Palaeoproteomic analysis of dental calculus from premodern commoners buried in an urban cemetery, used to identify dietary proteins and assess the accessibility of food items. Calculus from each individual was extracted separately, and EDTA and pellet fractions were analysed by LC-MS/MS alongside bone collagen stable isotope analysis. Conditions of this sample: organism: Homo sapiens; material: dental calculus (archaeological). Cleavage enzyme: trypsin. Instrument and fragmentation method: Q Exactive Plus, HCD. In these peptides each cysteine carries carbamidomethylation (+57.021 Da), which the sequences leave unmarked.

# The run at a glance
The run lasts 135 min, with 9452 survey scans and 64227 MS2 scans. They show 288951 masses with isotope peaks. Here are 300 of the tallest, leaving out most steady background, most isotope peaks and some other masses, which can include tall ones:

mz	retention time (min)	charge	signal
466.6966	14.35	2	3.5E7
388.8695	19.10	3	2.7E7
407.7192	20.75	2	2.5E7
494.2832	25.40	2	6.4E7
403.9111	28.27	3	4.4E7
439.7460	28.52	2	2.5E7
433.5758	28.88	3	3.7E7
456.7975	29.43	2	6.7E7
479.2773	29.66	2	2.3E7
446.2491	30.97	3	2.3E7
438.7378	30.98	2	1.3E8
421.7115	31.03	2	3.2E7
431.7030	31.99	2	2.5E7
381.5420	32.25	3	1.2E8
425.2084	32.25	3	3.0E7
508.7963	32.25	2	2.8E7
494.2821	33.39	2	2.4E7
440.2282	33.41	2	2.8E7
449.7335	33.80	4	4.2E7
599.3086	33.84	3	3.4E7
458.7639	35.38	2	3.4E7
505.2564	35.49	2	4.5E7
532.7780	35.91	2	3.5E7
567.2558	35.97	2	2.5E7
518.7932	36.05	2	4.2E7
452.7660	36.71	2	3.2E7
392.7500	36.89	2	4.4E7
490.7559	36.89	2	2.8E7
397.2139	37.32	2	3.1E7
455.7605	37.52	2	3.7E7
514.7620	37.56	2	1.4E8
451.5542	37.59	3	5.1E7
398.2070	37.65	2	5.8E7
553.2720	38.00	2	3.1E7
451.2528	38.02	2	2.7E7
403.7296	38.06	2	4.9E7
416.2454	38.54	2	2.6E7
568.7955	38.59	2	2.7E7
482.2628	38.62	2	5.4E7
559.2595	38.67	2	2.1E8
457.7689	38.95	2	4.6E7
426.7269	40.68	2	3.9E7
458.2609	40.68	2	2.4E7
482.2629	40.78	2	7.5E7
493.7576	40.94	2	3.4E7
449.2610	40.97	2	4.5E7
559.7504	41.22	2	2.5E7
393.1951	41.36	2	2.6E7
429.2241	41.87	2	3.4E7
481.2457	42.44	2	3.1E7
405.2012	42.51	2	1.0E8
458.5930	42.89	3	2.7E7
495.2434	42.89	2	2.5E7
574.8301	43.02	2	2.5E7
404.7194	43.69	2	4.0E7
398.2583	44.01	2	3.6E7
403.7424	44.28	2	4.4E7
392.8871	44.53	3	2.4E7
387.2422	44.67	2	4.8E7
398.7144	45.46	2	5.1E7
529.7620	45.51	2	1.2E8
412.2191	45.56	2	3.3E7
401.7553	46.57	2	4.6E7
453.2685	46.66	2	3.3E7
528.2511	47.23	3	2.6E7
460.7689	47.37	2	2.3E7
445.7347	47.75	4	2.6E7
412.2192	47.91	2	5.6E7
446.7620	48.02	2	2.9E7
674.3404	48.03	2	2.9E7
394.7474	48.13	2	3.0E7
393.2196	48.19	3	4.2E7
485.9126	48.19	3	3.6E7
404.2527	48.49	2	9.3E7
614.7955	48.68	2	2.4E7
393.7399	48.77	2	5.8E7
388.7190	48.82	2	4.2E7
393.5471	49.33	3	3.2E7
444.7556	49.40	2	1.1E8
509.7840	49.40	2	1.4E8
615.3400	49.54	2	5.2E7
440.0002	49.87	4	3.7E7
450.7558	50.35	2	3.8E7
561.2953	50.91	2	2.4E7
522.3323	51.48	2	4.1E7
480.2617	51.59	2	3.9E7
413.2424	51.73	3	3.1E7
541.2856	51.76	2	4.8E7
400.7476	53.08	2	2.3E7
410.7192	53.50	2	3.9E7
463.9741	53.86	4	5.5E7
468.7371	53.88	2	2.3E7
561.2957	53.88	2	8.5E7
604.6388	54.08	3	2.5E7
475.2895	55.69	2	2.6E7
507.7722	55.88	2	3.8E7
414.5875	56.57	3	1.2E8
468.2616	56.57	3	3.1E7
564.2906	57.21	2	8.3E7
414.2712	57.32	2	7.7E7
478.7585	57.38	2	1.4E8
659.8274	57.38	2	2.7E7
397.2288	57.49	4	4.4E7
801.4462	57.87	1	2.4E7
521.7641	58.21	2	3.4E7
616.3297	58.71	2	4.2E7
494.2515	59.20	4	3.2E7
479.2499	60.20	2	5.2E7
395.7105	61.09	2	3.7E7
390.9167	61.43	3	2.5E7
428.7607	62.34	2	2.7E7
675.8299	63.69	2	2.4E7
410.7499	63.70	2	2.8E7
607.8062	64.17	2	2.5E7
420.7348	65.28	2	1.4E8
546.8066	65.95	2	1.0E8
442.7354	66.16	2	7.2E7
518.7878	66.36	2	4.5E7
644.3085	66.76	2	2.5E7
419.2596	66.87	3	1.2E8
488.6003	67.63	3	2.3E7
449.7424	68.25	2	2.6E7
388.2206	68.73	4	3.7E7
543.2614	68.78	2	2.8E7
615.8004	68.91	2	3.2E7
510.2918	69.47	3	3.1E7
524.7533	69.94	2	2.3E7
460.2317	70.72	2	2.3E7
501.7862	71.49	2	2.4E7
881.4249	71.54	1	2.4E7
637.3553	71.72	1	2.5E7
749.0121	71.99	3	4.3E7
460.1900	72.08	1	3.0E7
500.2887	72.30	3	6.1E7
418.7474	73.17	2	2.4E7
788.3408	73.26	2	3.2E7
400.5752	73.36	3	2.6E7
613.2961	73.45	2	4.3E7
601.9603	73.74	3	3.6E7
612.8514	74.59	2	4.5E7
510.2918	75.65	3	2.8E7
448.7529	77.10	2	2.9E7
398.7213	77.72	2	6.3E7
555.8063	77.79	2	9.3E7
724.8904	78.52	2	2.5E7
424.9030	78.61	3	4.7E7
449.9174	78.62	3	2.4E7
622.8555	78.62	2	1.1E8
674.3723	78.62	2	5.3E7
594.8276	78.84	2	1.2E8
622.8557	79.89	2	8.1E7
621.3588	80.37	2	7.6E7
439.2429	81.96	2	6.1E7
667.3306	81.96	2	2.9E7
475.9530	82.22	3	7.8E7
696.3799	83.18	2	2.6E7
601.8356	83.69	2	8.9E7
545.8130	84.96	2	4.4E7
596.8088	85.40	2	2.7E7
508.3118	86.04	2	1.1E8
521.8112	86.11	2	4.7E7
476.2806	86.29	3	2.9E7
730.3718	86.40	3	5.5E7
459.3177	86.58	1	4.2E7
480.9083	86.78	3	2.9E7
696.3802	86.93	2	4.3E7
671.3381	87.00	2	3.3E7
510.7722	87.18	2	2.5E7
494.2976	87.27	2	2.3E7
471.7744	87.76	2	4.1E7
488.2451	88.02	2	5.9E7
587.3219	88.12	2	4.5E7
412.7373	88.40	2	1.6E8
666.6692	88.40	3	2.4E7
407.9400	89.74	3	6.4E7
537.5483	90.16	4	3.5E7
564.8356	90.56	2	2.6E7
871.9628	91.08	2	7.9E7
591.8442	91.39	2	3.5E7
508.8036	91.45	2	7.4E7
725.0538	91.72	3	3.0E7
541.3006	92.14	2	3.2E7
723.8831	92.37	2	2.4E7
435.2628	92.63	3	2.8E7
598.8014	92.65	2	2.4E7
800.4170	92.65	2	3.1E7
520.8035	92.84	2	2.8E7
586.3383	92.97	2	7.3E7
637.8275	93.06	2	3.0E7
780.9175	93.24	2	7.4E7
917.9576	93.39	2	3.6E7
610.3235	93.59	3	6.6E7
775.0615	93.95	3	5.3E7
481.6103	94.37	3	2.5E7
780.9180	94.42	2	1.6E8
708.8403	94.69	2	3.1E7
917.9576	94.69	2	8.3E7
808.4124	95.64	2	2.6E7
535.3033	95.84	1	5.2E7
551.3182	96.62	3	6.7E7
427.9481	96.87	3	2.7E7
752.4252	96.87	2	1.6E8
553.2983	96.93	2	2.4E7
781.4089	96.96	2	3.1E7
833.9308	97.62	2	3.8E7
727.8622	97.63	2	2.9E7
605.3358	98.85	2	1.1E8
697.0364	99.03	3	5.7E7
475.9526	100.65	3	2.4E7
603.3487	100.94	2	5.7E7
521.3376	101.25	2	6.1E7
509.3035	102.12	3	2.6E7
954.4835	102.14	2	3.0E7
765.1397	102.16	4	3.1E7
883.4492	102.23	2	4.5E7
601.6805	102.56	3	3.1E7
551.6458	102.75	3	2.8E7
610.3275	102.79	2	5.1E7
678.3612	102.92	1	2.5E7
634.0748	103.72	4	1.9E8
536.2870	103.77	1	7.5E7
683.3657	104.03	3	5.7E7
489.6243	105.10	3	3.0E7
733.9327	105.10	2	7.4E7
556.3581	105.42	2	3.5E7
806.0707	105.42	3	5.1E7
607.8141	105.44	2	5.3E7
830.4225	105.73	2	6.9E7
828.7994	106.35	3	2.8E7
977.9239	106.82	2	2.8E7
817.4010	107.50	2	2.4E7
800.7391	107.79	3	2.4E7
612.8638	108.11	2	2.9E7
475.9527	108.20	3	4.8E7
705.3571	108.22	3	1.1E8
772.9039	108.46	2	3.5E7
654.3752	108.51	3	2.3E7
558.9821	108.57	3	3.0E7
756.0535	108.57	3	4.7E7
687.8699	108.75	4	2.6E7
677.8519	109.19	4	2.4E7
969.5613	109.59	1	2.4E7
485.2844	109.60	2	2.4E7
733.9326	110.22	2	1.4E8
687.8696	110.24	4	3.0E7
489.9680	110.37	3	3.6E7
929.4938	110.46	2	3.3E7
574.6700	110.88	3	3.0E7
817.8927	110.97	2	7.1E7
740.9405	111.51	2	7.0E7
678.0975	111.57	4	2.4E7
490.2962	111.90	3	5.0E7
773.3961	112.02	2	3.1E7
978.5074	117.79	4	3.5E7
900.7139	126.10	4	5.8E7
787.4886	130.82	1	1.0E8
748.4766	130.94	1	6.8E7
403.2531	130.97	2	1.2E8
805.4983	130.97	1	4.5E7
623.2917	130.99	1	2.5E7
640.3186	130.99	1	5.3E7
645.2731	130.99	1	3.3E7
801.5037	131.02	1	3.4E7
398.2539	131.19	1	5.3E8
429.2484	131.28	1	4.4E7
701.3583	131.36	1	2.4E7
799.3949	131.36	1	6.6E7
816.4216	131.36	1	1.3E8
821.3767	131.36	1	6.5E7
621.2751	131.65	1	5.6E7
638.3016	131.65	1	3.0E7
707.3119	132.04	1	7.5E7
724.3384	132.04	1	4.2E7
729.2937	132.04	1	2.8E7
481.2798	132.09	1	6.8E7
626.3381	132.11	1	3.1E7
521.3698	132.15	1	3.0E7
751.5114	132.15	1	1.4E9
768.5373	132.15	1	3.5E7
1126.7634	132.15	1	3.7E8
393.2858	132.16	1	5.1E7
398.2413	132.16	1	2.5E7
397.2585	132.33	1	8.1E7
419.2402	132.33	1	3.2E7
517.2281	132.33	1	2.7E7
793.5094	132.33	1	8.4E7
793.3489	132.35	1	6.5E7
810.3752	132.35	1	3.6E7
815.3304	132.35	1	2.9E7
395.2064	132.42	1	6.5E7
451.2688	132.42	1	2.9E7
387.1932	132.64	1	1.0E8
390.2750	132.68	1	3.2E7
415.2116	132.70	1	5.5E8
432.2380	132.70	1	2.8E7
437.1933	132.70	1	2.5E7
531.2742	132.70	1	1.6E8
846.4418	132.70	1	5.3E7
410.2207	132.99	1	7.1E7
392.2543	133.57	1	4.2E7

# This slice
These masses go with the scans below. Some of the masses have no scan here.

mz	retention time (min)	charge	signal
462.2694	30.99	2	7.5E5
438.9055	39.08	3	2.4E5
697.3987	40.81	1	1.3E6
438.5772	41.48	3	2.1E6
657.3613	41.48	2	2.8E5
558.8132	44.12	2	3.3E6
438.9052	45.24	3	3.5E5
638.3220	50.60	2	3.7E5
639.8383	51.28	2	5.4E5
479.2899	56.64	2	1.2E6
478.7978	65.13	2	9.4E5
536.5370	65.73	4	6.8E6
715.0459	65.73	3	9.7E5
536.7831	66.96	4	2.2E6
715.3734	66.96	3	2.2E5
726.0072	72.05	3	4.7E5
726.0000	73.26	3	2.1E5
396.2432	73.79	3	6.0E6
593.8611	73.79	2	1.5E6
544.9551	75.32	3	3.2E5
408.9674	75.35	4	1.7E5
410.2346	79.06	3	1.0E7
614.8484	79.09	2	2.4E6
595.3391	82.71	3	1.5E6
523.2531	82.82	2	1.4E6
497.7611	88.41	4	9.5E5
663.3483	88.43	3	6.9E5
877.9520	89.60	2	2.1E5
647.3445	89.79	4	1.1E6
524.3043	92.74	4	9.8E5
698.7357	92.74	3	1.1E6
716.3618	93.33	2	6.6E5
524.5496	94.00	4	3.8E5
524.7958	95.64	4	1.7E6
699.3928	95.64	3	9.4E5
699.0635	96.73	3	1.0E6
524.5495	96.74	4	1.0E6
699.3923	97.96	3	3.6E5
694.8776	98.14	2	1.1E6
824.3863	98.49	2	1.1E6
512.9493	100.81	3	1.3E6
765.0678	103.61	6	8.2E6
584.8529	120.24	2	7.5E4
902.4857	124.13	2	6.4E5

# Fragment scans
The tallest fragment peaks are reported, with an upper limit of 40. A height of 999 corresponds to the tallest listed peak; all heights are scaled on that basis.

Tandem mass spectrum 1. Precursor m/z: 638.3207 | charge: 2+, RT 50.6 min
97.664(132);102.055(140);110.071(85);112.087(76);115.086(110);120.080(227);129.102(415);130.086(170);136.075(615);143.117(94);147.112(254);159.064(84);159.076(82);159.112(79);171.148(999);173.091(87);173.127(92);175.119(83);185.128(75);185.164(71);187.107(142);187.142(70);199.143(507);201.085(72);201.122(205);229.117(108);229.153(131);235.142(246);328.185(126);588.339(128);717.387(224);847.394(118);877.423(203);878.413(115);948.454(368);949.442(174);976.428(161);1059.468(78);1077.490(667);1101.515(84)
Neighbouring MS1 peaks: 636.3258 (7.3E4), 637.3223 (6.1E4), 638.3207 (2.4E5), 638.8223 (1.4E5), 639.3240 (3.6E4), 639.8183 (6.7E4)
Annotated peaks: 171.148 (a2), 1077.490 (y10), 199.143 (b2), 948.454 (y9), 717.387 (y7), 201.122 (int VE-CO), 877.423 (y8), 187.107 (int SV), 102.055 (immonium E), 588.339 (y6), 328.185 (b3), 229.117 (int VE), 173.091 (int EA-CO), 1101.515 (b10), 159.112 (int SV-CO), 1059.468 (y10-H2O), 112.087 (immonium R-NH3), 201.085 (int EA)
Peptide call: VVEACERLGSVG (confident)

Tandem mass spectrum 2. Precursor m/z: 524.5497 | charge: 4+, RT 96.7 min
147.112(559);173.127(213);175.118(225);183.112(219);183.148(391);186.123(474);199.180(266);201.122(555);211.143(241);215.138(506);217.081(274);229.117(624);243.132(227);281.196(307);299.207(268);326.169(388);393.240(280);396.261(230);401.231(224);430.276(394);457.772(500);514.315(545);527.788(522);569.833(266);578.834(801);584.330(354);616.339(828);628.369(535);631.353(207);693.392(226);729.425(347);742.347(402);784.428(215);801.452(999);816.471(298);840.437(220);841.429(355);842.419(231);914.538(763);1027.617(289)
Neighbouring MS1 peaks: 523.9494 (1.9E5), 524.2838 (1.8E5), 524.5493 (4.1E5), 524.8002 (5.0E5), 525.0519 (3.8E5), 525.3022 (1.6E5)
Annotated peaks: 801.452 (y7), 578.834 (y10²⁺), 914.538 (y8), 229.117 (int IN(deam)), 147.112 (y1), 201.122 (int IN(deam)-CO), 514.315 (y9²⁺), 628.369 (y11²⁺), 215.138 (int EI-CO), 457.772 (y8²⁺), 186.123 (b2), 183.148 (int LP-CO), 326.169 (int PIN(deam)), 281.196 (b3-H2O), 1027.617 (y9), 217.081 (int SE), 299.207 (b3), 569.833 (y10-H2O²⁺), 211.143 (int LP), 396.261 (b4), 243.132 (int EI), 693.392 (b7-H2O), 401.231 (y7²⁺), 840.437 (b8), 784.428 (y7-NH3), 631.353 (y5)
Peptide call: GKLPIN(deam)SEVEILGIREAQK (fairly confident)

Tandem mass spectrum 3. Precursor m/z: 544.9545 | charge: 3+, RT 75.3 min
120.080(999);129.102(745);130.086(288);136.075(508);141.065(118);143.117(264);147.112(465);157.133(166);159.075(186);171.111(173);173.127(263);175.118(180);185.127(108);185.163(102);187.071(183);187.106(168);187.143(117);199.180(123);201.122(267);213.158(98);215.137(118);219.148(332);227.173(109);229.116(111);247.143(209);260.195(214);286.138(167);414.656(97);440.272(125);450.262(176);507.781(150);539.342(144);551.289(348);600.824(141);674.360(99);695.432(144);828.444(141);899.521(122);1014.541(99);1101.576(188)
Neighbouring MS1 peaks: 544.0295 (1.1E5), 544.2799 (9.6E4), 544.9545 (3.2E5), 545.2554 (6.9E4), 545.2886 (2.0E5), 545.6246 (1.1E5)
Annotated peaks: 120.080 (immonium F), 129.102 (y1-H2O), 147.112 (y1), 551.289 (y10²⁺), 219.148 (int VF-CO), 130.086 (y1-NH3), 247.143 (int VF), 1101.576 (y10), 159.075 (a2), 187.071 (b2), 450.262 (y8²⁺), 187.106 (int VS), 286.138 (b3), 507.781 (y9²⁺), 539.342 (y4), 695.432 (y6), 600.824 (y11²⁺), 440.272 (y3), 899.521 (y8), 1014.541 (y9), 674.360 (y12²⁺)
Peptide call: ADVFVSDGFGVVHRK (confident)

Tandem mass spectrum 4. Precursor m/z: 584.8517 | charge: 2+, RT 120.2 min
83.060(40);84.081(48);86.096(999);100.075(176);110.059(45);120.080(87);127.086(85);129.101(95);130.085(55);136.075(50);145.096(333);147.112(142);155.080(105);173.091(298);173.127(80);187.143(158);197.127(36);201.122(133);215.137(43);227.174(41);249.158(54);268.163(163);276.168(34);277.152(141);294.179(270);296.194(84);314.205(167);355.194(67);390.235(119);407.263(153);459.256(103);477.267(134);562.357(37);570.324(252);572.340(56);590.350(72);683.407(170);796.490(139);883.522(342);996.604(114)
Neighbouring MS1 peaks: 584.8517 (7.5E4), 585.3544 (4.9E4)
Annotated peaks: 86.096 (immonium L/I), 883.522 (y7), 145.096 (a2), 173.091 (b2), 294.179 (y2), 570.324 (y4), 683.407 (y5), 314.205 (int LSL), 268.163 (b3-H2O), 187.143 (int TL-CO), 407.263 (y3), 147.112 (y1), 277.152 (y2-NH3), 796.490 (y6), 477.267 (int SLIY), 201.122 (int LS), 390.235 (y3-NH3), 996.604 (y8), 155.080 (b2-H2O), 129.101 (y1-H2O), 120.080 (immonium F), 296.194 (int LSL-H2O), 173.127 (int LS-CO), 355.194 (b4-H2O), 130.085 (y1-NH3), 136.075 (immonium Y), 84.081 (immonium K-NH3), 215.137 (int TL), 227.174 (int LI), 197.127 (int TL-H2O), 276.168 (y2-H2O)
Peptide call: ATLSLIYLFK (confident)

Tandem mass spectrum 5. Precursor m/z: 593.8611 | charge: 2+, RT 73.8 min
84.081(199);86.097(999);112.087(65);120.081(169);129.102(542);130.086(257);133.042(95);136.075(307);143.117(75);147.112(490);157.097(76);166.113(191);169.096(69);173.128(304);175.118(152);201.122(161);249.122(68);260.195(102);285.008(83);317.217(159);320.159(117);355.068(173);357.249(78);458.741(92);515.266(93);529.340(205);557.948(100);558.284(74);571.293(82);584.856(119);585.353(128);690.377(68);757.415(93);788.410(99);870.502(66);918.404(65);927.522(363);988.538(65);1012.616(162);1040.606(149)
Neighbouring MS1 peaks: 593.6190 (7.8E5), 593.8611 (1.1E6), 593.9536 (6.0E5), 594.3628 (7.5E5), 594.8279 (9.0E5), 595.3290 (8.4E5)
Annotated peaks: 86.097 (immonium L/I), 129.102 (y1-H2O), 147.112 (y1), 927.522 (b9), 130.086 (y1-NH3), 529.340 (y10²⁺), 84.081 (immonium K-NH3), 1012.616 (a10), 201.122 (a2), 317.217 (y3), 1040.606 (b10), 585.353 (p-H2O²⁺ 13C), 584.856 (p-H2O²⁺), 260.195 (y2), 757.415 (b7), 870.502 (b8), 112.087 (immonium R-NH3)
Peptide call: EVRALTSLGLK (confident)

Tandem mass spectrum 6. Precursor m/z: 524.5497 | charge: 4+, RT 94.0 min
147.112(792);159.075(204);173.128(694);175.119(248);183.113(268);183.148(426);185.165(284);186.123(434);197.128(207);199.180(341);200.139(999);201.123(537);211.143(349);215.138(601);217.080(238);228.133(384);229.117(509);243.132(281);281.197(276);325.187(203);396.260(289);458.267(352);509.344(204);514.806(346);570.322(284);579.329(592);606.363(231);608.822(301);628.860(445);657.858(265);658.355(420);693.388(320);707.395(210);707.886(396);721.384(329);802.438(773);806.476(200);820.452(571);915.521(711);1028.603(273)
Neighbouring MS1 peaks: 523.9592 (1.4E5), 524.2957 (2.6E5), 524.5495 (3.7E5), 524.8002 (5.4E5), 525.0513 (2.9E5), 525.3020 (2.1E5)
The same precursor as scan 2, but 3 min earlier. A modification may sit on another residue here, which would move the fragments between the two sites. Recurring here: that scan's b2, b4 and y1.
Annotated peaks: 200.139 (int IN-CO), 147.112 (y1), 802.438 (y7), 915.521 (y8), 215.138 (int EI-CO), 579.329 (y10²⁺), 201.123 (int EV-CO), 229.117 (int EV), 628.860 (y11²⁺), 186.123 (b2), 183.148 (int LP-CO), 228.133 (int IN), 458.267 (y8²⁺), 211.143 (int LP), 514.806 (y9²⁺), 693.388 (y12²⁺), 396.260 (b4), 570.322 (y10-H2O²⁺), 243.132 (int EI), 281.197 (b3-H2O), 1028.603 (y9), 217.080 (int SE), 606.363 (b6-NH3), 509.344 (b5), 325.187 (int PIN)
Peptide call: GKLPINSEVEILGIREAQ(deam)K (fairly confident)

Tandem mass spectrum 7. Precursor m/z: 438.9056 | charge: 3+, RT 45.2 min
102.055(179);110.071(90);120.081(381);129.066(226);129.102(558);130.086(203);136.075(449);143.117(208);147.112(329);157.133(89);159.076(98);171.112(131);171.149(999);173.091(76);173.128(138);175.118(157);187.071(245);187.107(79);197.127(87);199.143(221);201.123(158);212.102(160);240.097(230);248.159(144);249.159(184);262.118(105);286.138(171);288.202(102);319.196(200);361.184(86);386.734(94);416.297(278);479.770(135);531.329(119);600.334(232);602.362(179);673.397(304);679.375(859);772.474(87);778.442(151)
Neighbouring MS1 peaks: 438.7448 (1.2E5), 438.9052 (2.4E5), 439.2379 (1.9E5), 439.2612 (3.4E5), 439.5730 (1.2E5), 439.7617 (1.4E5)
Annotated peaks: 129.102 (y1-H2O), 147.112 (y1), 673.397 (y6), 416.297 (y3), 240.097 (b2-H2O), 130.086 (y1-NH3), 102.055 (a1), 602.362 (y5), 286.138 (int VGE), 479.770 (y9²⁺), 531.329 (y4), 386.734 (y7²⁺), 772.474 (y7)
Peptide call: EQVGEVAAN(deam)IRK (confident)

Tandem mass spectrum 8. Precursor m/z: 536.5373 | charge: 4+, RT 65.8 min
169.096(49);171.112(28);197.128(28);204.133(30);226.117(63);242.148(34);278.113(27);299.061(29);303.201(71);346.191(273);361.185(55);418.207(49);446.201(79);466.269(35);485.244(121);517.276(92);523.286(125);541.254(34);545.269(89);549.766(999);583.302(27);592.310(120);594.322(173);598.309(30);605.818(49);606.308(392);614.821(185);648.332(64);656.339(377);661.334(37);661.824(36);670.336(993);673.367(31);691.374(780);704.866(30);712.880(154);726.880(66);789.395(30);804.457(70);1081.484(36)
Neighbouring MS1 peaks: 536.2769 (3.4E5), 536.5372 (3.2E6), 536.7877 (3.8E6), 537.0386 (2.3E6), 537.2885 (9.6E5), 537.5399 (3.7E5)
Annotated peaks: 549.766 (b10²⁺), 670.336 (b12²⁺), 691.374 (y7), 606.308 (b11²⁺), 346.191 (y7²⁺), 594.322 (y6), 523.286 (y5), 485.244 (b9²⁺), 517.276 (b14³⁺), 545.269 (int PAGYGV), 446.201 (int PAGYG), 303.201 (y3), 804.457 (y8), 726.880 (b13²⁺), 226.117 (int PAG), 169.096 (int PA), 661.334 (b12-H2O²⁺), 661.824 (b12-NH3²⁺), 466.269 (y4), 541.254 (b10-NH3²⁺), 242.148 (int IQ), 278.113 (int GYG)
Peptide call: TGRNPRTGEEIQIPAGYGVK (fairly confident)

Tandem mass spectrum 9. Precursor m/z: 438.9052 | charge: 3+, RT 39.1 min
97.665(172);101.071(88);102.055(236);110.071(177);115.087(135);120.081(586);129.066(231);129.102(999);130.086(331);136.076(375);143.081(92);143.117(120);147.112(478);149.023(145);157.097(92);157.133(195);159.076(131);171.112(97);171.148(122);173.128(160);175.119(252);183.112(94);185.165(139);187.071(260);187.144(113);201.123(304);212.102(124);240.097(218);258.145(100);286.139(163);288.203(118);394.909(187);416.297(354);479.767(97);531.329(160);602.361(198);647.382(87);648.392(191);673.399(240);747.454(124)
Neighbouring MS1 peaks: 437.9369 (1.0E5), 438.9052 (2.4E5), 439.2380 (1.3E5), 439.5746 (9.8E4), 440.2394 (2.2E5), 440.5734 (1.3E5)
Same precursor as scan 7, but 6 min earlier. The peaks in common include scan 7's y1, y3, y4, y5, y6 and y9²⁺.
Annotated peaks: 129.102 (y1-H2O), 147.112 (y1), 416.297 (y3), 130.086 (y1-NH3), 673.399 (y6), 102.055 (a1), 240.097 (b2-H2O), 602.361 (y5), 286.139 (int VGE), 531.329 (y4), 479.767 (y9²⁺), 101.071 (immonium Q)
Peptide call: EQVGEVAAN(deam)IRK (confident)

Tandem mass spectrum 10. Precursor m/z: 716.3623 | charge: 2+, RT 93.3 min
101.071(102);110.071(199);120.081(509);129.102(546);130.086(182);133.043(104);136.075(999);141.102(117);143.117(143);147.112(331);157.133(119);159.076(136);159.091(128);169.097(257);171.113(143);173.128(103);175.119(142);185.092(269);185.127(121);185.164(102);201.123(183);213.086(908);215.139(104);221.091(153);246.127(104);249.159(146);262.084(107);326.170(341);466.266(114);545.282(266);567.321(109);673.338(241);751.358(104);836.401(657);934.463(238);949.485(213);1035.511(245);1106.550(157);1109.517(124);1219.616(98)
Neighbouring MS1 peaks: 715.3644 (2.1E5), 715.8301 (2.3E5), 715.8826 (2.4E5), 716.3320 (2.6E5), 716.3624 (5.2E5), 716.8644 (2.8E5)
Annotated peaks: 136.075 (immonium Y), 213.086 (b2), 129.102 (y1-H2O), 120.081 (immonium F), 326.170 (b3), 147.112 (y1), 185.092 (a2), 1035.511 (y9), 934.463 (y8), 130.086 (y1-NH3), 1106.550 (y10), 221.091 (int YG), 159.076 (int TG), 185.127 (int LA), 157.133 (int LA-CO), 466.266 (y4)
Peptide call: PDLATGFYTYGVK (confident)

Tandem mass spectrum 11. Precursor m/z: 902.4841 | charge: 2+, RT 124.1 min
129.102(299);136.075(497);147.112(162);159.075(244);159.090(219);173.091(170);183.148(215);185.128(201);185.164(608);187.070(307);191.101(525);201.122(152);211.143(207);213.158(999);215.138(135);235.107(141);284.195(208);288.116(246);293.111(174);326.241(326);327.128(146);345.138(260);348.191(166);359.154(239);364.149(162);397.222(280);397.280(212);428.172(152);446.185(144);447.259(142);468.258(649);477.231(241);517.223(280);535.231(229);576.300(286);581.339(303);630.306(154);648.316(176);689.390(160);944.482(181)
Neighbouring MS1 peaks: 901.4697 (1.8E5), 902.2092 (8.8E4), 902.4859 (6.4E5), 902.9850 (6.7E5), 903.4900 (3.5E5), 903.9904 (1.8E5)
Annotated peaks: 213.158 (b2), 468.258 (int PIWA), 185.164 (a2), 191.101 (y2), 136.075 (immonium Y), 326.241 (b3), 187.070 (int GE), 581.339 (int PIWAI), 517.223 (y6-H2O), 397.222 (int PIW), 345.138 (int GTGE), 288.116 (int TGE), 159.075 (int GT), 477.231 (int IAYE), 359.154 (y4-H2O), 535.231 (y6), 159.090 (immonium W), 183.148 (int PI-CO), 397.280 (b4), 284.195 (int VIA), 211.143 (int PI), 185.128 (int IA), 648.316 (y7), 293.111 (int YE), 173.091 (y2-H2O), 348.191 (int IAY), 364.149 (int AYE), 630.306 (y7-H2O), 447.259 (int VIAY), 235.107 (int AY)
Peptide call: IVIAYEPIWAIGTGETA (fairly confident)

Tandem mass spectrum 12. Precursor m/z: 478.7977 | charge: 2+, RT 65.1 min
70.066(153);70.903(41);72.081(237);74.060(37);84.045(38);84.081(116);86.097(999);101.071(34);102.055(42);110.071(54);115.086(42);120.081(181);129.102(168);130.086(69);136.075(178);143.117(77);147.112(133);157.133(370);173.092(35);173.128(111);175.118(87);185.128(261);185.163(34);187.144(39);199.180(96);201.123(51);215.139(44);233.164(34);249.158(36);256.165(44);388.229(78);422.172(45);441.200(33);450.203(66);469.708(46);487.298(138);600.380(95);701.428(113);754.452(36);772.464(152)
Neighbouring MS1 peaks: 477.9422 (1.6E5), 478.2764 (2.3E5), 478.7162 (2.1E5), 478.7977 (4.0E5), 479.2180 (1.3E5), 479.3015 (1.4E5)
Annotated peaks: 86.097 (immonium L/I), 157.133 (a2), 185.128 (b2), 72.081 (immonium V), 772.464 (y7), 487.298 (y4), 701.428 (y6), 600.380 (y5), 175.118 (y1), 388.229 (y3), 256.165 (b3), 215.139 (int TL), 187.144 (int TL-CO), 74.060 (immonium T), 754.452 (y7-H2O), 173.092 (int AT)
Peptide call: ALATLVVNR (confident)

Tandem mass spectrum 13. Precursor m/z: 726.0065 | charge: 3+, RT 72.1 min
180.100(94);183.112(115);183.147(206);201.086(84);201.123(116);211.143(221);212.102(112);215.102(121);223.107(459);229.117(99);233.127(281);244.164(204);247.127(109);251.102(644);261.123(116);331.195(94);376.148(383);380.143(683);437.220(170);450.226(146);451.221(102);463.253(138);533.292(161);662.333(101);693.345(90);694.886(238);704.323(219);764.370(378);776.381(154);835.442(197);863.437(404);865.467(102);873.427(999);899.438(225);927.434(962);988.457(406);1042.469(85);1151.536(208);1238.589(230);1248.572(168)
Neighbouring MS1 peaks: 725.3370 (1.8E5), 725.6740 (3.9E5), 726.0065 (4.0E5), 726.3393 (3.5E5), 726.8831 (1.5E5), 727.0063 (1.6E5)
Annotated peaks: 873.427 (y8), 927.434 (b7), 988.457 (y9), 863.437 (b7-CH4SO), 376.148 (int PYD), 764.370 (b6), 233.127 (a2), 1238.589 (b10-CH4SO), 899.438 (a7), 1151.536 (y10), 244.164 (y2), 437.220 (y8²⁺), 1248.572 (y11), 533.292 (y5), 776.381 (y7), 261.123 (b2), 212.102 (int PN), 662.333 (y6), 331.195 (y3), 693.345 (b5)
Peptide call: LM(ox)ERFAYPYDPNETTSPK via the M+1 peak (confident)

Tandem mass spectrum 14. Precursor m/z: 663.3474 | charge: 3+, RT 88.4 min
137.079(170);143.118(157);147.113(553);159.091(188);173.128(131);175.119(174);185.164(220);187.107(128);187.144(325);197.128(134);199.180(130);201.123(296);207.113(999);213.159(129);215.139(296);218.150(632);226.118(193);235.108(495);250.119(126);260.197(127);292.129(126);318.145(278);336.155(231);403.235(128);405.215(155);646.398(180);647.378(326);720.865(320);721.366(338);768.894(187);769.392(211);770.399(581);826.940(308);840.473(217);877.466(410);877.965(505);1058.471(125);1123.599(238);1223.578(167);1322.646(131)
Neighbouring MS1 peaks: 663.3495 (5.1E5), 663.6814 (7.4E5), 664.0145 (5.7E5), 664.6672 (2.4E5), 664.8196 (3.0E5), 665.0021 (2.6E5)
Annotated peaks: 207.113 (a2), 218.150 (y2), 770.399 (y13²⁺), 147.113 (y1), 877.965 (y15²⁺ 13C), 235.108 (b2), 877.466 (y15²⁺), 721.366 (y12²⁺ 13C), 187.144 (int TL-CO), 720.865 (y12²⁺), 826.940 (y14²⁺), 201.123 (y2-NH3), 215.139 (int TL), 318.145 (b3-H2O), 336.155 (b3), 185.164 (int LV-CO), 159.091 (immonium W), 197.128 (int TL-H2O), 213.159 (int LV)
Peptide call: AYTLVLLRHGESEWN(deam)AK (fairly confident)

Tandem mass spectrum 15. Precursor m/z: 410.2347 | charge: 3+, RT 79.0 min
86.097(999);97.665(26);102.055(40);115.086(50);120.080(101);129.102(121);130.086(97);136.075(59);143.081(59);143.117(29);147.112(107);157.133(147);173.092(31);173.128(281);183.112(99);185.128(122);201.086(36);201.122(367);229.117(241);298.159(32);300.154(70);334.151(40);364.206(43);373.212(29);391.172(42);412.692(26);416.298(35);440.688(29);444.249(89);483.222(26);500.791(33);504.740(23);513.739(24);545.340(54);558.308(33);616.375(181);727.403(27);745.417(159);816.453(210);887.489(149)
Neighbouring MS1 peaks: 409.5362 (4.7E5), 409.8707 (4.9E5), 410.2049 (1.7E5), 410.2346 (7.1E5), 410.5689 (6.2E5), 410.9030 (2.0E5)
Annotated peaks: 86.097 (immonium L/I), 201.122 (a2), 229.117 (b2), 816.453 (y7), 616.375 (y5), 745.417 (y6), 887.489 (y8), 157.133 (int IA-CO), 185.128 (int IA), 129.102 (y1-H2O), 147.112 (y1), 130.086 (y1-NH3), 444.249 (y8²⁺), 300.154 (int DIA), 143.081 (int AA), 545.340 (y4), 115.086 (int AA-CO), 364.206 (y6-H2O²⁺), 102.055 (immonium E), 201.086 (int AE), 416.298 (y3), 558.308 (y10²⁺), 500.791 (y9²⁺), 173.092 (int AE-CO), 373.212 (y6²⁺), 727.403 (y6-H2O)
Peptide call: LDIAAEAERLK (confident)

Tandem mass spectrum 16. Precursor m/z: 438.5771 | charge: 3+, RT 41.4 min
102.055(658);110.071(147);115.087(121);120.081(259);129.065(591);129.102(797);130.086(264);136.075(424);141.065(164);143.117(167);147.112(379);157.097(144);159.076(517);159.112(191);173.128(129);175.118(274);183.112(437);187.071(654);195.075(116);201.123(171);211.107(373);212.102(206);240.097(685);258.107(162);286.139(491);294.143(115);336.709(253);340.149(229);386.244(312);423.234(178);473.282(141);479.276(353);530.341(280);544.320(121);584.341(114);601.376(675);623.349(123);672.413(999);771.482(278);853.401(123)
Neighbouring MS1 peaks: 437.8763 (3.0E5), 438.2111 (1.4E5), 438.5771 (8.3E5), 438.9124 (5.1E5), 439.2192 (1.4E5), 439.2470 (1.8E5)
Relative to scan 9, the neutral mass is about 0.98 Da lighter. The peaks in common include that scan's y1. Shifted by that mass, divided by the ion's charge: scan 9's y4 to 530.341, y5 to 601.376, y6 to 672.413, y9²⁺ to 479.276.
Annotated peaks: 672.413 (y6), 129.102 (y1-H2O), 240.097 (b2-H2O), 601.376 (y5), 102.055 (a1), 187.071 (int GE), 159.076 (int GE-CO), 286.139 (int VGE), 147.112 (y1), 479.276 (y9²⁺), 386.244 (y7²⁺), 530.341 (y4), 771.482 (y7), 130.086 (y1-NH3), 336.709 (y6²⁺), 340.149 (b3-NH3), 258.107 (b2), 157.097 (int VG)
Peptide call: EQVGEVAANIRK (confident)

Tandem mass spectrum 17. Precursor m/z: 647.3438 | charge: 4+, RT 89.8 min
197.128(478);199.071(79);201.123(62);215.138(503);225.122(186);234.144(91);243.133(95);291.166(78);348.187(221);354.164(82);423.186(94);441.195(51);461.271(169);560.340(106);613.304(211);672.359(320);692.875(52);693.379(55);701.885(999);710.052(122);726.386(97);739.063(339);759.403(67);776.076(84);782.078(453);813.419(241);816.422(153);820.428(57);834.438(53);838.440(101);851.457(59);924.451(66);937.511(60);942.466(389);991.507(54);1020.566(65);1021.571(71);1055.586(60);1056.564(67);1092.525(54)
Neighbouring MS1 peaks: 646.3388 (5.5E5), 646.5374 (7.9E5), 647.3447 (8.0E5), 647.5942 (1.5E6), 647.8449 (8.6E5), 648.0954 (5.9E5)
Annotated peaks: 701.885 (y13²⁺), 215.138 (a2), 782.078 (y22³⁺), 739.063 (y21³⁺), 672.359 (y19³⁺), 348.187 (y4), 225.122 (b2-H2O), 461.271 (y5), 816.422 (y15²⁺), 710.052 (y20³⁺), 560.340 (y6), 838.440 (b8-H2O), 243.133 (b2), 234.144 (y2), 354.164 (b3-H2O), 291.166 (y3), 1021.571 (y10 13C), 759.403 (y14²⁺), 1020.566 (y10), 201.123 (int SL), 937.511 (b9-H2O), 693.379 (y13-NH3²⁺), 692.875 (y13-H2O²⁺), 441.195 (b4-H2O)
Peptide call: EIESLGRAVNDPERPYTVVLGGSK (confident)

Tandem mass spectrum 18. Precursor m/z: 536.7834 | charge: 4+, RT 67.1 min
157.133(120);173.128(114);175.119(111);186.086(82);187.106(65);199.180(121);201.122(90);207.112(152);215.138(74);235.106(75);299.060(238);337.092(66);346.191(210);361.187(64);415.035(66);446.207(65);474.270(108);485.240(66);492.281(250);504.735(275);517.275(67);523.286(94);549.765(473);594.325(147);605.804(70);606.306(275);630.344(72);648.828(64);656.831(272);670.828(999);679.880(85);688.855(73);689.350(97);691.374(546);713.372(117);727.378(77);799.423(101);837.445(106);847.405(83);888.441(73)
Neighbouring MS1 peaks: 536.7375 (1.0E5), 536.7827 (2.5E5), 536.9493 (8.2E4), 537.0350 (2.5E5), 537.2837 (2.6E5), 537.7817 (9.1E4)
Compared with scan 8, this peptide measures about 0.98 Da heavier. Shared peaks include that scan's b9²⁺, b10²⁺, b11²⁺, y5, y6, y7 and y7²⁺. Moved by the same mass, divided by the ion's charge: that scan's b12²⁺ to 670.828.
Annotated peaks: 670.828 (b12²⁺), 691.374 (y7), 549.765 (b10²⁺), 606.306 (b11²⁺), 346.191 (y7²⁺), 594.325 (y6), 523.286 (y5), 485.240 (b9²⁺)
Peptide call: TGRNPRTGEEIQ(deam)IPAGYGVK (fairly confident)

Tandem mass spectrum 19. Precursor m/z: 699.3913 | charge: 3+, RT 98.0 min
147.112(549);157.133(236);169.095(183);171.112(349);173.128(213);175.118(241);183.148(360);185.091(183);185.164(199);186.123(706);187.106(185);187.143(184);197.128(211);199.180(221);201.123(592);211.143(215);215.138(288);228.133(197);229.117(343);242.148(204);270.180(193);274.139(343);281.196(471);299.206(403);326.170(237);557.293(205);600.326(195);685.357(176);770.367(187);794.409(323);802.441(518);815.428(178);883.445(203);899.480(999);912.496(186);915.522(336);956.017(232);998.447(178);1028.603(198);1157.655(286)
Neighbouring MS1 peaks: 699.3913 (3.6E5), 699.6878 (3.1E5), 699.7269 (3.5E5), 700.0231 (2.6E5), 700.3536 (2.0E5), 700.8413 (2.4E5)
Against scan 2, this peptide measures about 0.98 Da heavier. The peaks in common include that scan's b2, b3 and y1. Shifted by that mass: that scan's y7 to 802.441, y8 to 915.522, y9 to 1028.603.
Annotated peaks: 899.480 (y16²⁺), 186.123 (b2), 201.123 (int IN(deam)-CO), 147.112 (y1), 802.441 (y7), 281.196 (b3-H2O), 299.206 (b3), 183.148 (int LP-CO), 171.112 (int LG), 229.117 (int IN(deam)), 915.522 (y8), 794.409 (y14²⁺), 1157.655 (y10), 326.170 (int PIN(deam)), 956.017 (y17²⁺), 211.143 (int LP), 1028.603 (y9), 169.095 (b2-NH3)
Peptide call: GKLPIN(deam)SEVEILGIREAQ(deam)K (leaning)

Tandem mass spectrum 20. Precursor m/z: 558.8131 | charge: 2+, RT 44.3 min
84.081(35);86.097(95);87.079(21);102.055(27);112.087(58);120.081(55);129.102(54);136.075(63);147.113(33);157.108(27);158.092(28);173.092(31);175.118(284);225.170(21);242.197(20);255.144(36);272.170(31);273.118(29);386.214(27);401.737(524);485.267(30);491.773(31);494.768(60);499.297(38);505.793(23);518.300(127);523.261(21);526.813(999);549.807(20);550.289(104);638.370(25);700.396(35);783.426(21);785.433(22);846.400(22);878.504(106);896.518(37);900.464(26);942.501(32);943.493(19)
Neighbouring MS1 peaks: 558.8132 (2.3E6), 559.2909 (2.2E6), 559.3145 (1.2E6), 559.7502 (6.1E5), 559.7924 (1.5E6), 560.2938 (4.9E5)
Annotated peaks: 526.813 (p-CH4SO²⁺), 175.118 (y1), 878.504 (b8-CH4SO), 86.097 (immonium L/I), 112.087 (immonium R-NH3), 896.518 (y8-CH4SO), 700.396 (y6), 942.501 (b8), 273.118 (y2-NH3), 158.092 (y1-NH3), 157.108 (y1-H2O), 549.807 (p-H2O²⁺), 242.197 (a2), 943.493 (y8-NH3)
Peptide call: RLM(ox)PLTVDR (tentative)

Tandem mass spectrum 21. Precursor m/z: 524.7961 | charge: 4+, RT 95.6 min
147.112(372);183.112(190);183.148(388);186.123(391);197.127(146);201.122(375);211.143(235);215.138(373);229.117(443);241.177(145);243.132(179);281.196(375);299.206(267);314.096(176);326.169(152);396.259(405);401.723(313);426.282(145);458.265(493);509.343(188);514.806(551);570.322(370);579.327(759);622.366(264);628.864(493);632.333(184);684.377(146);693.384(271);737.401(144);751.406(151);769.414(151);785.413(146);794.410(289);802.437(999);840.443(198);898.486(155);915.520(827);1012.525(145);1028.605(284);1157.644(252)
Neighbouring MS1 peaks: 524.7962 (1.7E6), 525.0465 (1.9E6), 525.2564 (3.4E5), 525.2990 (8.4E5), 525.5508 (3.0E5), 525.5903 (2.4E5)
Compared with scan 2, this peptide measures about 0.99 Da heavier. Shared peaks include scan 2's b2, b3, b4, b8 and y1. Moved by the same mass, divided by the ion's charge: scan 2's y5 to 632.333, y7 to 802.437, y7²⁺ to 401.723, y8 to 915.520, y8²⁺ to 458.265.
Annotated peaks: 802.437 (y7), 915.520 (y8), 579.327 (y10²⁺), 514.806 (y9²⁺), 458.265 (y8²⁺), 628.864 (y11²⁺), 229.117 (int IN(deam)), 396.259 (b4), 186.123 (b2), 183.148 (int LP-CO), 201.122 (int IN(deam)-CO), 281.196 (b3-H2O), 215.138 (int EI-CO), 147.112 (y1), 570.322 (y10-H2O²⁺), 401.723 (y7²⁺), 794.410 (y14²⁺), 1028.605 (y9), 693.384 (y12²⁺), 299.206 (b3), 1157.644 (y10), 211.143 (int LP), 840.443 (b8), 509.343 (b5), 632.333 (y5), 243.132 (int EI), 326.169 (int PIN(deam)), 684.377 (y12-H2O²⁺), 785.413 (y7-NH3)
Peptide call: GKLPIN(deam)SEVEILGIREAQ(deam)K (fairly confident)

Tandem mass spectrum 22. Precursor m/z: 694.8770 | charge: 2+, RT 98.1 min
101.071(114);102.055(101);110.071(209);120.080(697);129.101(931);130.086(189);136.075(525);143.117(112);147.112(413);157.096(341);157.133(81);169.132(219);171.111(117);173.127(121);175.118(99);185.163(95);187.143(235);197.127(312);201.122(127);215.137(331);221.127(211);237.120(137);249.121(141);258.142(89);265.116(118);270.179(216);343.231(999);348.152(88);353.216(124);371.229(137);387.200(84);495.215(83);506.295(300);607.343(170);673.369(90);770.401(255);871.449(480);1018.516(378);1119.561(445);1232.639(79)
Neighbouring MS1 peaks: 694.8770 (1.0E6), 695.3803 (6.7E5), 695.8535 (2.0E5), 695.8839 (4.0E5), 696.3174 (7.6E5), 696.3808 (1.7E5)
Annotated peaks: 343.231 (y3), 129.101 (a2), 120.080 (immonium F), 136.075 (immonium Y), 871.449 (y7), 1119.561 (y9), 147.112 (y1), 1018.516 (y8), 157.096 (b2), 215.137 (int IT), 197.127 (int PV), 506.295 (y4), 770.401 (y6), 187.143 (int IT-CO), 169.132 (int PV-CO), 270.179 (b3), 221.127 (int TF-CO), 130.086 (y1-NH3), 607.343 (y5), 249.121 (int TF), 237.120 (int TY-CO), 371.229 (b4), 353.216 (b4-H2O), 265.116 (int TY), 1232.639 (y10)
Peptide call: GVITFTYTYPVK (confident)

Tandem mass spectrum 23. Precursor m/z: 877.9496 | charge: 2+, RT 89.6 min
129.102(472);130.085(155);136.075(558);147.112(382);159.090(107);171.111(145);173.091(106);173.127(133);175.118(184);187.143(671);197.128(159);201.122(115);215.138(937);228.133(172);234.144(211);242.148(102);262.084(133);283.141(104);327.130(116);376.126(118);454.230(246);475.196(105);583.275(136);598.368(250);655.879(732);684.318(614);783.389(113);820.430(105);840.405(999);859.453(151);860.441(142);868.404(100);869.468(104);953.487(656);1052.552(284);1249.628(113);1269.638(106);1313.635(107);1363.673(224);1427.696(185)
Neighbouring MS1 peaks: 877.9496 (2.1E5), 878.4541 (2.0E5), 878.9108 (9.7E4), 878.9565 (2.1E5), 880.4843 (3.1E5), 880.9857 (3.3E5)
Annotated peaks: 840.405 (y8), 215.138 (b2), 187.143 (a2), 953.487 (y9), 684.318 (y6), 136.075 (immonium Y), 129.102 (y1-H2O), 147.112 (y1), 1052.552 (y10), 454.230 (y4), 1363.673 (y13-CH4SO), 234.144 (y2), 1427.696 (y13), 228.133 (int IN), 197.128 (b2-H2O), 130.085 (y1-NH3), 171.111 (int IG), 583.275 (y5), 173.127 (int VT-CO), 262.084 (int NM(ox)), 376.126 (int NNM(ox)), 201.122 (int VT), 783.389 (y7), 1313.635 (y12), 475.196 (int NNM(ox)V)
Peptide call: TLINNM(ox)VIGVTEGYSK (confident)

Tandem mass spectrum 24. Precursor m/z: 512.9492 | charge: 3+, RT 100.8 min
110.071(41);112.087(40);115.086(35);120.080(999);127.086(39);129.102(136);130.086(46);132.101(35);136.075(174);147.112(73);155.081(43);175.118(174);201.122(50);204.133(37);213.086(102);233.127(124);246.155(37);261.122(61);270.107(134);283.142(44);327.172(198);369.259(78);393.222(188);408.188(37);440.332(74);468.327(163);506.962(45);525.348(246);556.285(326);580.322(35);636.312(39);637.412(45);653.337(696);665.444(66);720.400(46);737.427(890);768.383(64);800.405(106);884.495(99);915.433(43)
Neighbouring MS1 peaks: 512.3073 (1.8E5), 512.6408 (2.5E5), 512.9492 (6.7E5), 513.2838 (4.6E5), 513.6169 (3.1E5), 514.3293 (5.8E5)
Annotated peaks: 120.080 (b2-NH3²⁺), 737.427 (b7), 653.337 (y5), 556.285 (y4), 525.348 (b5), 327.172 (y5²⁺), 393.222 (y3), 175.118 (y1), 136.075 (immonium Y), 468.327 (b4), 270.107 (int GPD), 233.127 (int PY-CO), 800.405 (y6), 213.086 (int PD), 884.495 (b8), 369.259 (b3), 440.332 (a4), 261.122 (int PY), 720.400 (b7-NH3), 155.081 (int GP), 915.433 (y7), 112.087 (immonium R-NH3), 127.086 (int GP-CO), 636.312 (y5-NH3), 408.188 (int FPY), 246.155 (y2)
Peptide call: RVLVGPDFPYFAR (confident)

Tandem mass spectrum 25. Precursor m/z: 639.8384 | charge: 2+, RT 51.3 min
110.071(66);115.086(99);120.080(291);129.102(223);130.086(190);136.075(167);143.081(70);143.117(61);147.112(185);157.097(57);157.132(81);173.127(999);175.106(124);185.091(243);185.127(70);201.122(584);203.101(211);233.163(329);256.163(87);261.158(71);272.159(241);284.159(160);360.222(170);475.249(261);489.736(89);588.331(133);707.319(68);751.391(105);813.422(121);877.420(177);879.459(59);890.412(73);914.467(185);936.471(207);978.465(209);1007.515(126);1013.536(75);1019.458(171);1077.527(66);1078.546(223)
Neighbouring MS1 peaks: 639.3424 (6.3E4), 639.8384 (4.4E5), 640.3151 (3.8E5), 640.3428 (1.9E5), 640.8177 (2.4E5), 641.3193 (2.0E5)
Annotated peaks: 475.249 (y4), 129.102 (y1-H2O), 936.471 (y9), 130.086 (y1-NH3), 147.112 (y1), 360.222 (y3), 136.075 (immonium Y), 588.331 (y5), 751.391 (y6), 879.459 (y8)
Peptide call: TIAGGGAYIN(deam)NVK (tentative) or TIAGGGAYLN(deam)NVK (tentative)
I/L variants: identical fragment masses.

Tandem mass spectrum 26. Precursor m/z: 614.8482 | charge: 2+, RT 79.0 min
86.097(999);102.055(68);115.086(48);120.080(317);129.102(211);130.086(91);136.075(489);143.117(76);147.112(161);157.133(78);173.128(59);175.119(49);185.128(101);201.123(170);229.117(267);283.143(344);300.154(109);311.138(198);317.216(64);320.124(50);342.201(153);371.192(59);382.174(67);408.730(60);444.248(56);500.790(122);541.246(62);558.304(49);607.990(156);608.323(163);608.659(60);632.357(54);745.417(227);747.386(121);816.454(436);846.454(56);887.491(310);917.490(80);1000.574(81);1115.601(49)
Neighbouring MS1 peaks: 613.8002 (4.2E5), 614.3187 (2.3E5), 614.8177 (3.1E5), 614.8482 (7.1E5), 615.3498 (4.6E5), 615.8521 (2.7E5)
The same neutral mass as scan 15, in a different charge state and at about the same time. The peaks in common include scan 15's b2, y1, y6, y7, y8, y8²⁺, y9²⁺ and y10²⁺.
Annotated peaks: 86.097 (immonium L/I), 816.454 (y7), 887.491 (y8), 229.117 (b2), 745.417 (y6), 129.102 (y1-H2O), 201.123 (a2), 147.112 (y1), 342.201 (b3), 500.790 (y9²⁺), 300.154 (int DIA), 185.128 (int IA), 130.086 (y1-NH3), 1000.574 (y9), 157.133 (int IA-CO), 102.055 (immonium E), 408.730 (y7²⁺), 371.192 (int DIAA), 444.248 (y8²⁺), 1115.601 (y10), 558.304 (y10²⁺)
Peptide call: LDIAAEAERLK (confident)

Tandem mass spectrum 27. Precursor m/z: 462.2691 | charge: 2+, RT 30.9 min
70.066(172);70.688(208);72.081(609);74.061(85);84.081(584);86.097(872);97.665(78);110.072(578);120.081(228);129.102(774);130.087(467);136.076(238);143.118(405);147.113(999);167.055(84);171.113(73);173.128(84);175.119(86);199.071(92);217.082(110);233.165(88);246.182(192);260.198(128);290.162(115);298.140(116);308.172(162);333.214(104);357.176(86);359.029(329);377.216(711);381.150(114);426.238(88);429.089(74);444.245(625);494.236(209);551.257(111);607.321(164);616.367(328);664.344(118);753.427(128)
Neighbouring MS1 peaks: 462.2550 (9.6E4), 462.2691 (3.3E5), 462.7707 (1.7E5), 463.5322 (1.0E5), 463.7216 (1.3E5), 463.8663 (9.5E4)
Annotated peaks: 147.113 (y1), 86.097 (immonium L/I), 129.102 (y1-H2O), 377.216 (y7²⁺), 72.081 (immonium V), 84.081 (immonium K-NH3), 110.072 (immonium H), 130.087 (y1-NH3), 143.118 (a2), 616.367 (y6), 308.172 (b3), 753.427 (y7), 260.198 (y2), 664.344 (b7), 290.162 (b3-H2O), 381.150 (int HGGE), 551.257 (b6), 357.176 (int GGEL), 171.113 (b2)
Peptide call: AVHGGELLK (confident)

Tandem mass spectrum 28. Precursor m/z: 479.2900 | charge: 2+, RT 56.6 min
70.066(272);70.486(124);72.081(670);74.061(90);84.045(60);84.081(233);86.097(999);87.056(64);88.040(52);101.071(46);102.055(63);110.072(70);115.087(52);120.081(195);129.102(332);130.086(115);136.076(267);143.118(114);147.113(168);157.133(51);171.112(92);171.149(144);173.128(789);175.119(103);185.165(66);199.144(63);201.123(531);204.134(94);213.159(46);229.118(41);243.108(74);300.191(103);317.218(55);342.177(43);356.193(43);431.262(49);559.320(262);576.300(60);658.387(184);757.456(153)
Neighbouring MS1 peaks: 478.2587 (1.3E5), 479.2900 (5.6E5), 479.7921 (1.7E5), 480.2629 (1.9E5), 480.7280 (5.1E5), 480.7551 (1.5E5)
Annotated peaks: 86.097 (immonium L/I), 173.128 (a2), 72.081 (immonium V), 201.123 (b2), 129.102 (y1-H2O), 559.320 (y6), 84.081 (immonium K-NH3), 658.387 (y7), 147.113 (y1), 757.456 (y8), 171.149 (int VV-CO), 130.086 (y1-NH3), 143.118 (int IG-CO), 300.191 (b3), 204.134 (y2), 171.112 (int IG), 243.108 (int GAN), 185.165 (int IV-CO), 87.056 (immonium N), 199.144 (int VV), 317.218 (y3), 431.262 (y4), 213.159 (int IV), 342.177 (int VGAN), 356.193 (int GANI)
Peptide call: SIVVGANIGK (confident)

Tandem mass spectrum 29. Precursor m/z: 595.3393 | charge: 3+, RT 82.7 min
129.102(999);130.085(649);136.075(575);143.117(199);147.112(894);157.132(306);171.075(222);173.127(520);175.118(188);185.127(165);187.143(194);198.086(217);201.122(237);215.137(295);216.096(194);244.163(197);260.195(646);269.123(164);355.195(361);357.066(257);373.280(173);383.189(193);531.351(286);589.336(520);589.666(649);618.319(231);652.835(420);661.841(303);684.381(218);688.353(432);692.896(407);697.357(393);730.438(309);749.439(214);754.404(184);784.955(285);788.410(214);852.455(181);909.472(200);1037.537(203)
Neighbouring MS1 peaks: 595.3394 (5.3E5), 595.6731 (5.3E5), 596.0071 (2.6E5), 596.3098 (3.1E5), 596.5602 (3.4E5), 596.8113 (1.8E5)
Annotated peaks: 129.102 (y1-H2O), 147.112 (y1), 589.666 (p-NH3³⁺), 130.085 (y1-NH3), 260.195 (y2), 589.336 (p-H2O³⁺), 692.896 (y13²⁺), 697.357 (b14-H2O²⁺), 730.438 (y7), 157.132 (int AI-CO), 661.841 (b13-H2O²⁺), 531.351 (y5), 784.955 (y15²⁺), 618.319 (b12-H2O²⁺), 684.381 (y13-NH3²⁺), 198.086 (b2-H2O), 749.439 (y14²⁺), 1037.537 (b10-NH3), 909.472 (b9-NH3), 216.096 (b2), 187.143 (y3²⁺), 383.189 (b4-NH3), 754.404 (b15-NH3²⁺), 852.455 (b8-NH3), 373.280 (y3), 185.127 (int AI), 269.123 (b3-H2O)
Peptide call: QSAILRAEGQAQSAILK (confident)

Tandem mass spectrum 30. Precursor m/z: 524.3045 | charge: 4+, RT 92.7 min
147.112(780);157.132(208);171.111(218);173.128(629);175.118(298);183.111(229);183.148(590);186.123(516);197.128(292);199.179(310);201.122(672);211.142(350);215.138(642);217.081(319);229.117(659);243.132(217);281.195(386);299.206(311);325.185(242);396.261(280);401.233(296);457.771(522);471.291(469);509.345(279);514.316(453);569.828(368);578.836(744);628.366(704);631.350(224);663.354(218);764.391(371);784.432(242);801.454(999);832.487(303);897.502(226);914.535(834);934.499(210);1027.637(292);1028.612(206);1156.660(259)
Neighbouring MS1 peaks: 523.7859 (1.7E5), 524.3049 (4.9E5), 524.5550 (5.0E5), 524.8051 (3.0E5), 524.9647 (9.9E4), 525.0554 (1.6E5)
Against scan 2, the neutral mass is about 0.98 Da lighter. The peaks in common include scan 2's y7, y7²⁺, y8, y8²⁺, y9, y9²⁺, y10²⁺ and y11²⁺.
Annotated peaks: 801.454 (y7), 914.535 (y8), 147.112 (y1), 578.836 (y10²⁺), 628.366 (y11²⁺), 201.122 (int EV-CO), 229.117 (int EV), 215.138 (int EI-CO), 183.148 (int LP-CO), 457.771 (y8²⁺), 186.123 (b2), 514.316 (y9²⁺), 281.195 (b3-H2O), 569.828 (y10-H2O²⁺), 211.142 (int LP), 217.081 (int SE), 299.206 (b3), 401.233 (y7²⁺), 1027.637 (y9), 396.261 (b4), 509.345 (b5), 1156.660 (y10), 325.185 (int PIN), 784.432 (y7-NH3), 897.502 (y8-NH3), 631.350 (y5), 171.111 (int LG), 243.132 (int EI)
Peptide call: GKLPINSEVEILGIREAQK (confident)

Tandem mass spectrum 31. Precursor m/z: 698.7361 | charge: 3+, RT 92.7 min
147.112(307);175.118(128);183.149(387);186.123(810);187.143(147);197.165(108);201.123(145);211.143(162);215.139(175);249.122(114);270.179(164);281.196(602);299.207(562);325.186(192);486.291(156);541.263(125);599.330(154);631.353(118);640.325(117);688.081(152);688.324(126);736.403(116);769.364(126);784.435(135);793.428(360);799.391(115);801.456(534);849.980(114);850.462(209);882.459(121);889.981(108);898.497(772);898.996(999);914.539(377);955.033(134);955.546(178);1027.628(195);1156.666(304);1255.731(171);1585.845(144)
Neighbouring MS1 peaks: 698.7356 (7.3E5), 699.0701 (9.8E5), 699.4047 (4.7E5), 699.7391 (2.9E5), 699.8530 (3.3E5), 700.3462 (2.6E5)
Same neutral mass as scan 30, in a different charge state and at about the same time. Shared peaks include scan 30's b2, b3, y1, y5, y7, y8, y9 and y10.
Annotated peaks: 898.996 (y16²⁺ 13C), 186.123 (b2), 898.497 (y16²⁺), 281.196 (b3-H2O), 299.207 (b3), 801.456 (y7), 183.149 (int LP-CO), 914.539 (y8), 793.428 (y14²⁺), 147.112 (y1), 1156.666 (y10), 1027.628 (y9), 325.186 (int PIN), 1255.731 (y11), 211.143 (int LP), 599.330 (y16³⁺), 1585.845 (y14), 784.435 (y7-NH3), 955.033 (y17²⁺), 541.263 (int PINSE), 631.353 (y5), 640.325 (int PINSEV), 736.403 (y13²⁺), 889.981 (y16-NH3²⁺)
Peptide call: GKLPINSEVEILGIREAQK (confident)

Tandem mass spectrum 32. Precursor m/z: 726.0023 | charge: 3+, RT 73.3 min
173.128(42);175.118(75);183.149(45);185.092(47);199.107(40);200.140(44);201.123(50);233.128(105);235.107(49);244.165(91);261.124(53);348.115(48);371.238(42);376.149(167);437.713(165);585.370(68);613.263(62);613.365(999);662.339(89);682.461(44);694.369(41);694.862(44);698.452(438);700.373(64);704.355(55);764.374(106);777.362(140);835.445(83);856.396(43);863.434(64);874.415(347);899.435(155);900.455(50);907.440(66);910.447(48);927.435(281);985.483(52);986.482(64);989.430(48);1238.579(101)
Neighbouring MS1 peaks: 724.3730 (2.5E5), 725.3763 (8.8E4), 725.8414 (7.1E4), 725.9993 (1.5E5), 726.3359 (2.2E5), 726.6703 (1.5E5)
Annotated peaks: 874.415 (y8), 927.435 (b7), 376.149 (int PYD), 437.713 (y8²⁺), 777.362 (y7), 764.374 (b6), 233.128 (a2), 1238.579 (b10-CH4SO), 244.165 (y2), 662.339 (y6), 700.373 (b6-CH4SO), 863.434 (b7-CH4SO), 261.124 (b2), 989.430 (y9), 856.396 (y8-H2O)
Peptide call: LM(ox)ERFAYPYDPN(deam)ETTSPK (fairly confident)

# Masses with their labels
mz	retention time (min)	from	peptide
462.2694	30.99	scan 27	AVHGGELLK
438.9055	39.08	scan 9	EQVGEVAAN(deam)IRK
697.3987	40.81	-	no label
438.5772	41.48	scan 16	EQVGEVAANIRK
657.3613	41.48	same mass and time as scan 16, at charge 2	EQVGEVAANIRK
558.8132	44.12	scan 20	RLM(ox)PLTVDR (only a guess)
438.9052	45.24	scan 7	EQVGEVAAN(deam)IRK
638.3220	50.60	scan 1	VVEACERLGSVG
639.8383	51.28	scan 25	TIAGGGAYIN(deam)NVK (I or L uncertain)
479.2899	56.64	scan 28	SIVVGANIGK
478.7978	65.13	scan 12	ALATLVVNR
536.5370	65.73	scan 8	TGRNPRTGEEIQIPAGYGVK
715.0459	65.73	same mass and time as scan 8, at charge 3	TGRNPRTGEEIQIPAGYGVK
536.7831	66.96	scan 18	TGRNPRTGEEIQ(deam)IPAGYGVK
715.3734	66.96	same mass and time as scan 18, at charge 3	TGRNPRTGEEIQ(deam)IPAGYGVK
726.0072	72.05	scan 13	LM(ox)ERFAYPYDPNETTSPK via the M+1 peak
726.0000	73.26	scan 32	LM(ox)ERFAYPYDPN(deam)ETTSPK
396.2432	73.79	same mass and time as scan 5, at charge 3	EVRALTSLGLK
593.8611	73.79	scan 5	EVRALTSLGLK
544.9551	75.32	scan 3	ADVFVSDGFGVVHRK
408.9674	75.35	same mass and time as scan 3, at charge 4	ADVFVSDGFGVVHRK
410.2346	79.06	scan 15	LDIAAEAERLK
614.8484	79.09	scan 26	LDIAAEAERLK
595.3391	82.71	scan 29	QSAILRAEGQAQSAILK
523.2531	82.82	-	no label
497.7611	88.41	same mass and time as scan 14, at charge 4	AYTLVLLRHGESEWN(deam)AK
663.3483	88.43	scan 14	AYTLVLLRHGESEWN(deam)AK
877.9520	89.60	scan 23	TLINNM(ox)VIGVTEGYSK
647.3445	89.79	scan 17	EIESLGRAVNDPERPYTVVLGGSK
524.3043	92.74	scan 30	GKLPINSEVEILGIREAQK
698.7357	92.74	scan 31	GKLPINSEVEILGIREAQK
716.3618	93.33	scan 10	PDLATGFYTYGVK
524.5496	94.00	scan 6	GKLPINSEVEILGIREAQ(deam)K
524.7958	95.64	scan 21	GKLPIN(deam)SEVEILGIREAQ(deam)K
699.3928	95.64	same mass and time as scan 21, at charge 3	GKLPIN(deam)SEVEILGIREAQ(deam)K
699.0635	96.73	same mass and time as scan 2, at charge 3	GKLPIN(deam)SEVEILGIREAQK
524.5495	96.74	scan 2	GKLPIN(deam)SEVEILGIREAQK
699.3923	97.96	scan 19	GKLPIN(deam)SEVEILGIREAQ(deam)K (uncertain)
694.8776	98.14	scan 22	GVITFTYTYPVK
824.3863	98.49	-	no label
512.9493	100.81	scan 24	RVLVGPDFPYFAR
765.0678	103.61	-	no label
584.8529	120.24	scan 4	ATLSLIYLFK
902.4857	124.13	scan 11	IVIAYEPIWAIGTGETA